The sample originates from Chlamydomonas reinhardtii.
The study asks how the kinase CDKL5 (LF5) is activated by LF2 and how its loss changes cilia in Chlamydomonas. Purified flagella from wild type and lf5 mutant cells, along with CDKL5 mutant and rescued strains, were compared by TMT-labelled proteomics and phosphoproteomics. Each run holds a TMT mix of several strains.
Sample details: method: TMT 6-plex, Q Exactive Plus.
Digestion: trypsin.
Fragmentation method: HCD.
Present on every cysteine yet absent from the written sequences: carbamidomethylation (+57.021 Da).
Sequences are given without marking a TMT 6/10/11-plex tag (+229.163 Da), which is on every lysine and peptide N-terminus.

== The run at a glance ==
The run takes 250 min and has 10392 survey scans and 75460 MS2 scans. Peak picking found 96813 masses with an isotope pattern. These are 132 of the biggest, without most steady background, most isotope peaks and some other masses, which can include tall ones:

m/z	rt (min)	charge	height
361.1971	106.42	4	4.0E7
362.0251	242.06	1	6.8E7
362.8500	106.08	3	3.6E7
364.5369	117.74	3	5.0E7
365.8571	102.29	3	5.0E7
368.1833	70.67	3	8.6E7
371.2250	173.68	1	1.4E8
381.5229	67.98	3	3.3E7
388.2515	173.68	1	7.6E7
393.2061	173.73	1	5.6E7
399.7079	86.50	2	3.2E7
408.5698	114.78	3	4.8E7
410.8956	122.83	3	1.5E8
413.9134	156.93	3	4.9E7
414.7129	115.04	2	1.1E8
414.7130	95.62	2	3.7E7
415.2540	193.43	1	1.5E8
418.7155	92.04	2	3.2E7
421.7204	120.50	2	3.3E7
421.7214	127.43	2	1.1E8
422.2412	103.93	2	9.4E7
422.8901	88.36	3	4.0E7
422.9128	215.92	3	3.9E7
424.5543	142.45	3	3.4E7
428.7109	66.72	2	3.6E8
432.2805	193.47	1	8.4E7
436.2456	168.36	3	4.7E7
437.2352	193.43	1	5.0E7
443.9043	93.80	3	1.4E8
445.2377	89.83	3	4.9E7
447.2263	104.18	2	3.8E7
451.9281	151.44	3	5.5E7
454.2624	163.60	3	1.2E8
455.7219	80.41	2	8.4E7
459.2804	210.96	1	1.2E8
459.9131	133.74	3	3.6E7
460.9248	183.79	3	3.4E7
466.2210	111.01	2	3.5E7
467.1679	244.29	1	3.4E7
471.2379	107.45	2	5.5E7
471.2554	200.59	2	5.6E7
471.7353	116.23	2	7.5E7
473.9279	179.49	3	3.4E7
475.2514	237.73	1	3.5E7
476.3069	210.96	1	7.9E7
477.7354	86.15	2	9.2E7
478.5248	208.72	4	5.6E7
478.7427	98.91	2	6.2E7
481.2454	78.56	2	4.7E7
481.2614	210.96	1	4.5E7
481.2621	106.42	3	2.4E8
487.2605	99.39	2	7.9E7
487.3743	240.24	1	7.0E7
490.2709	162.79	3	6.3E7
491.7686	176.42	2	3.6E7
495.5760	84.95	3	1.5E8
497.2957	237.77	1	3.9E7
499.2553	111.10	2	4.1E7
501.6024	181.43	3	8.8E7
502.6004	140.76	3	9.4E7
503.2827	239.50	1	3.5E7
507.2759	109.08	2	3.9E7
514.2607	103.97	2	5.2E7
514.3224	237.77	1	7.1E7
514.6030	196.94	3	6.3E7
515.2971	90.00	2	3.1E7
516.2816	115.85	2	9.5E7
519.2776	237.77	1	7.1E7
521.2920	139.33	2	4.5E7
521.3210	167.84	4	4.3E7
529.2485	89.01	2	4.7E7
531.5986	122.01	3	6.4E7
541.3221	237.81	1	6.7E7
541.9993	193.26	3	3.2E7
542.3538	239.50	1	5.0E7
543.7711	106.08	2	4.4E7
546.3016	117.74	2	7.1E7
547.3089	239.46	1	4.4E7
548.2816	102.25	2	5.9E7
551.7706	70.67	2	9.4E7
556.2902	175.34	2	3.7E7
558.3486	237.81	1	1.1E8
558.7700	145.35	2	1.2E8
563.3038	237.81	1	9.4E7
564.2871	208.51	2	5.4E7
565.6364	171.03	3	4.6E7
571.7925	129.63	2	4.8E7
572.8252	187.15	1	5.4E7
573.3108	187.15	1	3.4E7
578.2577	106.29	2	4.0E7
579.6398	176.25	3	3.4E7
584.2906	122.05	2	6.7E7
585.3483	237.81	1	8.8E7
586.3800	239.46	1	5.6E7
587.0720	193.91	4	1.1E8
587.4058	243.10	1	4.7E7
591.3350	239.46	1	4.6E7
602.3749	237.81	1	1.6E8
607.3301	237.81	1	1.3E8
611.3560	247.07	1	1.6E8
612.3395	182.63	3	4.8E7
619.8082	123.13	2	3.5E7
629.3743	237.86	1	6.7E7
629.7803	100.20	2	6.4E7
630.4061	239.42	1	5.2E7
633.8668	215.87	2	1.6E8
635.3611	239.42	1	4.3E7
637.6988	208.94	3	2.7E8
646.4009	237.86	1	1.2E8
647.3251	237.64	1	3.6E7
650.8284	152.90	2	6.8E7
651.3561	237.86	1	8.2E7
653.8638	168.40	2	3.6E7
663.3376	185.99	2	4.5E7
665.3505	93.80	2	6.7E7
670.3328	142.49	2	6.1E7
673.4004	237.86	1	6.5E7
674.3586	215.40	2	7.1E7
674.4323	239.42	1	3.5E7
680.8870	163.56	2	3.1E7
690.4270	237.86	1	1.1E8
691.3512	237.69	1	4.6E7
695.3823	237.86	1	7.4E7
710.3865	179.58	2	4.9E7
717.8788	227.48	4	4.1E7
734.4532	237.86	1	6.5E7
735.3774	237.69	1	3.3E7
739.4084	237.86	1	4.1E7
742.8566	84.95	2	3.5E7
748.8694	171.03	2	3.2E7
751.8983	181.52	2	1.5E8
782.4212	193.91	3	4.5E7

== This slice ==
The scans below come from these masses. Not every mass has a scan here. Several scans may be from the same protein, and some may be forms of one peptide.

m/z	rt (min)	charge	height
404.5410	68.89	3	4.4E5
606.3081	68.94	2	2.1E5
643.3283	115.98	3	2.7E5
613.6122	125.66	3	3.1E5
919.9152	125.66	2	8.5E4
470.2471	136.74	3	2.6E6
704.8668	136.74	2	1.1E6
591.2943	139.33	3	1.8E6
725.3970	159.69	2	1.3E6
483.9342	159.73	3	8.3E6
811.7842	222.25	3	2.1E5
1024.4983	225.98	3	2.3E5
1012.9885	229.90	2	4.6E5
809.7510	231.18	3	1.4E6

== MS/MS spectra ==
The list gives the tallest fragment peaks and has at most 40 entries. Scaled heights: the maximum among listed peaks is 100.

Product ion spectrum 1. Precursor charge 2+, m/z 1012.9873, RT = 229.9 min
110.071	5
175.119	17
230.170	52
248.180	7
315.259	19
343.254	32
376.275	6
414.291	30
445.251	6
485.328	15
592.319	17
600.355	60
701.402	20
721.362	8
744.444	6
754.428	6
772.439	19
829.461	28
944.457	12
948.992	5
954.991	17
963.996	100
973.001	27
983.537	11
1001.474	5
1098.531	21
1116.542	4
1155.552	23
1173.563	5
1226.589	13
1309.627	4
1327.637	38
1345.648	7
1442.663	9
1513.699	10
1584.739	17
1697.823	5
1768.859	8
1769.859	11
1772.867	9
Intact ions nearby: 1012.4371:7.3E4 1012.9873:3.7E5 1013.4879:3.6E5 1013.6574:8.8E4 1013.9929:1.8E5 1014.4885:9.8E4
Putative IDs:
1. LAADTAGPGPGS[Phospho]EFGGGVR	0.99
Source protein: Flagellar associated protein (CHLRE_06g297200v5, A0A2K3DQN7)
Explained peaks: {"175.119": "y(1)", "230.170": "intact tag", "315.259": "a(1)", "343.254": "b(1)", "414.291": "b(2)", "445.251": "y(5)", "485.328": "b(3)", "592.319": "y(6)", "600.355": "b(4)", "701.402": "b(5)", "721.362": "y(7)", "744.444": "a(6)", "754.428": "b(6)-H2O", "772.439": "b(6)", "829.461": "b(7)", "944.457": "y(10)-H3PO4", "963.996": "p-H3PO4++", "983.537": "b(9)", "1001.474": "y(11)-H3PO4", "1098.531": "y(12)-H3PO4", "1155.552": "y(13)-H3PO4", "1226.589": "y(14)-H3PO4", "1327.637": "y(15)-H3PO4", "1442.663": "y(16)-H3PO4", "1513.699": "y(17)-H3PO4", "1584.739": "y(18)-H3PO4"}

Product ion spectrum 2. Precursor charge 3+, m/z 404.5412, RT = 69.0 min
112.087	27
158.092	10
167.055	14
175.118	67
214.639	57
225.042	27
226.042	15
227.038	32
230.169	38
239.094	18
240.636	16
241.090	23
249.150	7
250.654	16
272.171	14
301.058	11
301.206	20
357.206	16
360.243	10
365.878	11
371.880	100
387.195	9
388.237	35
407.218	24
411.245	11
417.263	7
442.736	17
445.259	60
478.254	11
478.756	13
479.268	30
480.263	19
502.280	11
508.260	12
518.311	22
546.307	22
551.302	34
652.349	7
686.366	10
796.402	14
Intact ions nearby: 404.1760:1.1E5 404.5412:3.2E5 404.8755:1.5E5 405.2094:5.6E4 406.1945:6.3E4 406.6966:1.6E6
Putative IDs:
1. ASGTAS[Phospho]PRR	0.95
Source protein: Uncharacterized protein (CHLRE_08g369250v5, A0A2K3DH26)
Explained peaks: {"112.087": "immonium R-NH3", "158.092": "y(1)-NH3", "175.118": "y(1)", "214.639": "y(3)++", "230.169": "intact tag", "249.150": "y(4)-H3PO4++", "301.206": "b(1)", "360.243": "a(2)", "371.880": "p-H3PO4+++", "388.237": "b(2)", "407.218": "y(8)-H3PO4++", "411.245": "y(3)-NH3", "417.263": "a(3)", "445.259": "b(3)", "518.311": "a(4)", "546.307": "b(4)", "686.366": "b(6)-H3PO4"}

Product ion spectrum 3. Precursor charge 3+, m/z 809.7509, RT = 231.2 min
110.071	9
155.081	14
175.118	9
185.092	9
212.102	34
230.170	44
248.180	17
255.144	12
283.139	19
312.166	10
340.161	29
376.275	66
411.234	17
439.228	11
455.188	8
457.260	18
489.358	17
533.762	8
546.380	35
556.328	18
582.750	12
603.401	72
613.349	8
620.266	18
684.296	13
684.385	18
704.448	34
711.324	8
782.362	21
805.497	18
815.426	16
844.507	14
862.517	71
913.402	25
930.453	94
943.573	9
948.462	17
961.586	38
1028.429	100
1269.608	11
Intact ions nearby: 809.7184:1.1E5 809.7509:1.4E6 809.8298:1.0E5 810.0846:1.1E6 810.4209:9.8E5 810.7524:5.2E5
Putative IDs:
1. TGS[Phospho]VGAMDPGGAGVVGTTGGLK	0.65
2. T[Phospho]GSVGAMDPGGAGVVGTTGGLK	0.35
Same sequence; the site is what is uncertain.
Source protein: Flagellar associated protein (CHLRE_06g297200v5, A0A2K3DQN7)
Explained peaks (first sequence): {"155.081": "internal PG", "212.102": "internal PGG", "230.170": "intact tag", "283.139": "internal PGGA", "340.161": "internal PGGAG", "376.275": "y(1)", "439.228": "internal PGGAGV", "457.260": "b(3)-H3PO4", "489.358": "y(2)", "546.380": "y(3)", "556.328": "b(4)-H3PO4", "603.401": "y(4)", "613.349": "b(5)-H3PO4", "684.385": "b(6)-H3PO4", "704.448": "y(5)", "711.324": "b(5)", "782.362": "b(6)", "805.497": "y(6)", "815.426": "b(7)-H3PO4", "844.507": "y(7)-H2O", "862.517": "y(7)", "913.402": "b(7)", "930.453": "b(8)-H3PO4", "943.573": "y(8)-H2O", "961.586": "y(8)", "1028.429": "b(8)", "1269.608": "b(13)-H3PO4"}

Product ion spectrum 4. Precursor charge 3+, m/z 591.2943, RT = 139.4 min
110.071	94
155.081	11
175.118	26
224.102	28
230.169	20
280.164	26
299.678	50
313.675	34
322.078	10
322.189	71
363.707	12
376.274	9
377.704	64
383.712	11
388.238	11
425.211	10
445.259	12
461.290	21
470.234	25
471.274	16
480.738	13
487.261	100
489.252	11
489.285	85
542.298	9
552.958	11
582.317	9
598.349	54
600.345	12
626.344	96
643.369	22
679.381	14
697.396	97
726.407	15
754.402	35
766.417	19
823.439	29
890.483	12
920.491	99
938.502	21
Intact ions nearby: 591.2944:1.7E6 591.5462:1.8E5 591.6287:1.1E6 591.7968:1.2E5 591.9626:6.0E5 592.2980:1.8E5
Putative IDs:
1. TGTHQPGS[Phospho]PLPSQR	0.99
Source protein: Uncharacterized protein (CHLRE_08g369250v5, A0A2K3DH26)
Explained peaks: {"110.071": "immonium H", "155.081": "internal PG", "175.118": "y(1)", "230.169": "intact tag", "313.675": "b(4)++", "322.078": "internal PGS[Phospho]", "377.704": "b(5)++", "383.712": "y(7)-H3PO4++", "388.238": "b(2)", "461.290": "a(3)", "470.234": "y(4)-NH3", "471.274": "b(3)-H2O", "487.261": "y(4)", "489.252": "b(8)-H3PO4++", "489.285": "b(3)", "598.349": "a(4)", "600.345": "y(5)", "626.344": "b(4)", "679.381": "y(6)-H2O", "697.396": "y(6)", "726.407": "a(5)", "754.402": "b(5)", "766.417": "y(7)-H3PO4", "823.439": "y(8)-H3PO4", "920.491": "y(9)-H3PO4"}

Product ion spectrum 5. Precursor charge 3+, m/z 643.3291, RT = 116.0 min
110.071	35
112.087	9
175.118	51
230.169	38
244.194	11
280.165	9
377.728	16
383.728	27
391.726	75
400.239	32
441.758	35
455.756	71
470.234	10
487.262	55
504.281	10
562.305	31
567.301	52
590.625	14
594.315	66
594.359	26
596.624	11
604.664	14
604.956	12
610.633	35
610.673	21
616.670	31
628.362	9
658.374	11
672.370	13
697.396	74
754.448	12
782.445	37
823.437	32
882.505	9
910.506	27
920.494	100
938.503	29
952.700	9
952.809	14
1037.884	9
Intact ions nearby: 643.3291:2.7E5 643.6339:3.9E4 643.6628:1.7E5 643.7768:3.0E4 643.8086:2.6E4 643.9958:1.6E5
Against scan 4, the neutral mass is about 156.10 Da heavier. Recurring here: scan 4's y(1), y(4) and y(6). Moved by the same mass, divided by the ion's charge: that scan's b(4) to 782.445 (b(5) here), b(4)++ to 391.726 (b(5)++ here), b(5) to 910.506 (b(6) here), b(5)++ to 455.756 (b(6)++ here).
Putative IDs:
1. RTGTHQPGS[Phospho]PLPSQR	0.90
Source protein: Uncharacterized protein (CHLRE_08g369250v5, A0A2K3DH26)
Explained peaks: {"110.071": "immonium H", "112.087": "immonium R-NH3", "175.118": "y(1)", "230.169": "intact tag", "391.726": "b(5)++", "455.756": "b(6)++", "470.234": "y(4)-NH3", "487.262": "y(4)", "504.281": "b(7)++", "567.301": "b(9)-H3PO4++", "610.673": "p-H3PO4+++", "628.362": "b(4)-NH3", "672.370": "b(11)-H3PO4++", "697.396": "y(6)", "754.448": "a(5)", "782.445": "b(5)", "823.437": "y(8)-H3PO4", "882.505": "a(6)", "910.506": "b(6)", "920.494": "y(9)-H3PO4"}

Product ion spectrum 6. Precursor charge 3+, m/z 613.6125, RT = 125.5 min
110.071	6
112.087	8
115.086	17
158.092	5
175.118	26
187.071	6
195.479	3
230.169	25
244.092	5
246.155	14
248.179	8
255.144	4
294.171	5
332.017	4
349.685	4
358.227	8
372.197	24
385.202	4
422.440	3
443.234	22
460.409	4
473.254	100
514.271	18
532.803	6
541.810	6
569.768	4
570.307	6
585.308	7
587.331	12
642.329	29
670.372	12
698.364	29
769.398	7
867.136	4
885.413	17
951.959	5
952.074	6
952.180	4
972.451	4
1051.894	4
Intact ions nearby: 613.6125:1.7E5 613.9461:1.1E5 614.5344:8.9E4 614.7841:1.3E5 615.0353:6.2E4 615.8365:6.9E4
Putative IDs:
1. QDPQASGGEGAAAGS[Phospho]AR	0.99
Source protein: Uncharacterized protein (CHLRE_08g369250v5, A0A2K3DH26)
Explained peaks: {"112.087": "immonium R-NH3", "158.092": "y(1)-NH3", "175.118": "y(1)", "187.071": "internal GE", "230.169": "intact tag", "244.092": "internal GGE", "246.155": "y(2)", "358.227": "b(1)", "372.197": "y(4)-H3PO4", "443.234": "y(5)-H3PO4", "473.254": "b(2)", "514.271": "y(6)-H3PO4", "570.307": "b(3)", "585.308": "y(7)-H3PO4", "642.329": "y(8)-H3PO4", "670.372": "a(4)", "698.364": "b(4)", "769.398": "b(5)", "885.413": "y(11)-H3PO4", "972.451": "y(12)-H3PO4"}

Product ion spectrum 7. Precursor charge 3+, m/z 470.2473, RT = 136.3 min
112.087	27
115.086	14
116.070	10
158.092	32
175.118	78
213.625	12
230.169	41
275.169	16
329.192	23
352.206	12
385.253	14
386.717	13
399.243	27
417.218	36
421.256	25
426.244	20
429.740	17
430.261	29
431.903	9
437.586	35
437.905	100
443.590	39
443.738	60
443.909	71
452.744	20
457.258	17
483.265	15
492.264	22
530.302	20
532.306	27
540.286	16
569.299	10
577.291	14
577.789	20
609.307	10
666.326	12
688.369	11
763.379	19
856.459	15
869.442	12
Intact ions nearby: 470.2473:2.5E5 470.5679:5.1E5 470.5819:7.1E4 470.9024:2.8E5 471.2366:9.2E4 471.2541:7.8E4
Putative IDs:
1. S[Phospho]RPASALGAGGR	0.90
Source protein: Uncharacterized protein (CHLRE_08g369250v5, A0A2K3DH26)
Explained peaks: {"112.087": "immonium R-NH3", "158.092": "y(1)-NH3", "175.118": "y(1)", "230.169": "intact tag", "417.218": "y(5)", "437.586": "p-H3PO4+++", "530.302": "y(6)", "688.369": "y(8)", "856.459": "y(10)"}

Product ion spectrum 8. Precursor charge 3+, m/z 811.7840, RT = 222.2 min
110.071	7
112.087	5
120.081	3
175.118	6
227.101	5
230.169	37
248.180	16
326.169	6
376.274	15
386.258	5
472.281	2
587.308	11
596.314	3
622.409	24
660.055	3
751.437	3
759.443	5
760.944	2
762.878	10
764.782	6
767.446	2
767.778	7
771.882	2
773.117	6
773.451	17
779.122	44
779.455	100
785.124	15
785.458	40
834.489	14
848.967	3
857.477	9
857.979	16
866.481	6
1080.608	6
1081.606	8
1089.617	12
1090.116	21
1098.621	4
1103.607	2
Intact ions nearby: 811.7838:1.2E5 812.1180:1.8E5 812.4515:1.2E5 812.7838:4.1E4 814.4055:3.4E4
Putative IDs:
1. ETVRSTAS[Phospho]TKPDFVK	0.20
2. ETVRS[Phospho]TASTKPDFVK	0.20
3. ETVRST[Phospho]ASTKPDFVK	0.20
4. ET[Phospho]VRSTASTKPDFVK	0.15
Same sequence; the site is what is uncertain.
Source protein: Flagellar associated protein (CHLRE_06g297200v5, A0A2K3DQN7), if the peptide is right
Explained peaks (first sequence): {"112.087": "immonium R-NH3", "120.081": "immonium F", "230.169": "intact tag", "376.274": "y(1)", "622.409": "y(3)", "751.437": "b(10)-H3PO4++", "767.446": "y(10)-H3PO4++", "779.122": "p-H3PO4+++", "779.455": "p-H3PO4+++ 13C", "834.489": "y(5)", "848.967": "b(11)++", "857.477": "b(12)-H3PO4++", "857.979": "b(12)-H3PO4++ 13C"}

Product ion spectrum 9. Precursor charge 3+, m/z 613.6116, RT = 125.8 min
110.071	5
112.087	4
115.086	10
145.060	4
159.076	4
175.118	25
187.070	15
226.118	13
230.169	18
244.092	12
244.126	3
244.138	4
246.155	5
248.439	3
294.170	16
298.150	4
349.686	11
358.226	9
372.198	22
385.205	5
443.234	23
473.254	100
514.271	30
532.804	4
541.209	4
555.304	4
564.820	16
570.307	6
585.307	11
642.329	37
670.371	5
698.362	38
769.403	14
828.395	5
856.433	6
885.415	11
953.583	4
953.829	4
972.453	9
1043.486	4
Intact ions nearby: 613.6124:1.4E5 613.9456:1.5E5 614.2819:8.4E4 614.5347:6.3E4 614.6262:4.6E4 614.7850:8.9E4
The same precursor as scan 6 and at about the same time. Shared peaks include scan 6's b(1), b(2), b(3), b(4), b(5), y(1) and y(2).
Putative IDs:
1. QDPQASGGEGAAAGS[Phospho]AR	0.99
Source protein: Uncharacterized protein (CHLRE_08g369250v5, A0A2K3DH26)
Explained peaks: {"112.087": "immonium R-NH3", "145.060": "internal SG", "159.076": "internal AS", "175.118": "y(1)", "187.070": "internal GE", "226.118": "internal PQ", "230.169": "intact tag", "244.092": "internal GGE", "246.155": "y(2)", "358.226": "b(1)", "372.198": "y(4)-H3PO4", "443.234": "y(5)-H3PO4", "473.254": "b(2)", "514.271": "y(6)-H3PO4", "541.209": "y(5)", "570.307": "b(3)", "585.307": "y(7)-H3PO4", "642.329": "y(8)-H3PO4", "670.371": "a(4)", "698.362": "b(4)", "769.403": "b(5)", "828.395": "y(10)-H3PO4", "856.433": "b(6)", "885.415": "y(11)-H3PO4", "972.453": "y(12)-H3PO4", "1043.486": "y(13)-H3PO4"}

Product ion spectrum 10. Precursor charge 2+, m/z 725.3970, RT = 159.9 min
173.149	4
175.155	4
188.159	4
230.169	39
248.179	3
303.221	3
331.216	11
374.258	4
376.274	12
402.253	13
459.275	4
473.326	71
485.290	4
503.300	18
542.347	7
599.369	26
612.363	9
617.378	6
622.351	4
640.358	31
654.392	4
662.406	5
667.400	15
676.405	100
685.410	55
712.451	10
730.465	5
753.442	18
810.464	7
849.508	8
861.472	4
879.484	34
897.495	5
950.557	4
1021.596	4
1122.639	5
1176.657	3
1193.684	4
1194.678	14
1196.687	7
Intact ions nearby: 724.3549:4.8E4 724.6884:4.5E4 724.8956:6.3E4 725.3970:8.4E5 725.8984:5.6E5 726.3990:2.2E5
Putative IDs:
1. TATHLGS[Phospho]PK	0.99
Source protein: Flagellar associated protein (CHLRE_06g297200v5, A0A2K3DQN7)
Explained peaks: {"230.169": "intact tag", "303.221": "a(1)", "331.216": "b(1)", "374.258": "a(2)", "376.274": "y(1)", "402.253": "b(2)", "473.326": "y(2)", "485.290": "b(3)-H2O", "503.300": "b(3)", "542.347": "y(3)-H3PO4", "599.369": "y(4)-H3PO4", "612.363": "a(4)", "622.351": "b(4)-H2O", "640.358": "b(4)", "676.405": "p-H3PO4++", "712.451": "y(5)-H3PO4", "753.442": "b(5)", "810.464": "b(6)", "849.508": "y(6)-H3PO4", "879.484": "b(7)-H3PO4", "950.557": "y(7)-H3PO4", "1021.596": "y(8)-H3PO4"}

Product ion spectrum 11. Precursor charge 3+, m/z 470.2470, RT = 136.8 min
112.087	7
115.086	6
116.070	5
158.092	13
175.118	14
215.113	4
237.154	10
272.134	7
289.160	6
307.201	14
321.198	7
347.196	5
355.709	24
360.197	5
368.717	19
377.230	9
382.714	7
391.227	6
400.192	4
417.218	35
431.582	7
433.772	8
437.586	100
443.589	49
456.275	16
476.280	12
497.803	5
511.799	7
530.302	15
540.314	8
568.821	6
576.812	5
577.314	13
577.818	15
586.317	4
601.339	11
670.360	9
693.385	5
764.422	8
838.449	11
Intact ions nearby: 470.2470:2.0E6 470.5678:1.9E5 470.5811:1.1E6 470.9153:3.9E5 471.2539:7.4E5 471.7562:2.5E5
The same precursor as scan 7. A modification may sit on another residue here, which would move the fragments between the two sites. Recurring here: that scan's y(1), y(5) and y(6).
Putative IDs:
1. SRPAS[Phospho]ALGAGGR	0.99
Source protein: Uncharacterized protein (CHLRE_08g369250v5, A0A2K3DH26)
Explained peaks: {"112.087": "immonium R-NH3", "158.092": "y(1)-NH3", "175.118": "y(1)", "215.113": "y(2)-NH3", "237.154": "b(2)++", "272.134": "y(3)-NH3", "289.160": "y(3)", "321.198": "b(4)++", "355.709": "b(5)-H3PO4++", "360.197": "y(4)", "391.227": "b(6)-H3PO4++", "400.192": "y(5)-NH3", "417.218": "y(5)", "437.586": "p-H3PO4+++", "456.275": "b(2)-NH3", "476.280": "b(8)-H3PO4++", "511.799": "b(9)-H3PO4++", "530.302": "y(6)", "540.314": "b(10)-H3PO4++", "568.821": "b(11)-H3PO4++", "601.339": "y(7)", "670.360": "y(8)-H3PO4", "838.449": "y(10)-H3PO4"}

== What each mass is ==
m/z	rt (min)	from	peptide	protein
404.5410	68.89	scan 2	ASGTAS[Phospho]PRR	Uncharacterized protein (A0A2K3DH26)
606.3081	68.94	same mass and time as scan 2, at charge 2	ASGTAS[Phospho]PRR	Uncharacterized protein (A0A2K3DH26)
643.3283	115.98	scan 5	RTGTHQPGS[Phospho]PLPSQR	Uncharacterized protein (A0A2K3DH26)
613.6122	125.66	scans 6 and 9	QDPQASGGEGAAAGS[Phospho]AR	Uncharacterized protein (A0A2K3DH26)
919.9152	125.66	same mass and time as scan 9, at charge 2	QDPQASGGEGAAAGS[Phospho]AR	Uncharacterized protein (A0A2K3DH26)
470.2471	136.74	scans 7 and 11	SRPAS[Phospho]ALGAGGR	Uncharacterized protein (A0A2K3DH26)
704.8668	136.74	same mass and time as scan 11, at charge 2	SRPAS[Phospho]ALGAGGR	Uncharacterized protein (A0A2K3DH26)
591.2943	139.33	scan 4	TGTHQPGS[Phospho]PLPSQR	Uncharacterized protein (A0A2K3DH26)
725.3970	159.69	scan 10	TATHLGS[Phospho]PK	Flagellar associated protein (A0A2K3DQN7)
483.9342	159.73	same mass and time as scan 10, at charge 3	TATHLGS[Phospho]PK	Flagellar associated protein (A0A2K3DQN7)
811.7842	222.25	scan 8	ETVRSTAS[Phospho]TKPDFVK (only a guess)	Flagellar associated protein (A0A2K3DQN7), if the peptide is right
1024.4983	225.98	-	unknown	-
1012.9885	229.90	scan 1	LAADTAGPGPGS[Phospho]EFGGGVR	Flagellar associated protein (A0A2K3DQN7)
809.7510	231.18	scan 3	TGS[Phospho]VGAMDPGGAGVVGTTGGLK (site uncertain)	Flagellar associated protein (A0A2K3DQN7)

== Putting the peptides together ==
- Scans 1, 3 and 10: 3 peptides of Flagellar associated protein (CHLRE_06g297200v5, A0A2K3DQN7). These scans cover residues 235-256 and 298-325 of its 446 residues. Scan 8 may belong here too.
- Scans 2, 4, 5, 6, 7, 9 and 11: 5 peptides of Uncharacterized protein (CHLRE_08g369250v5, A0A2K3DH26). These scans cover residues 86-120 and 366-382 of its 788 residues.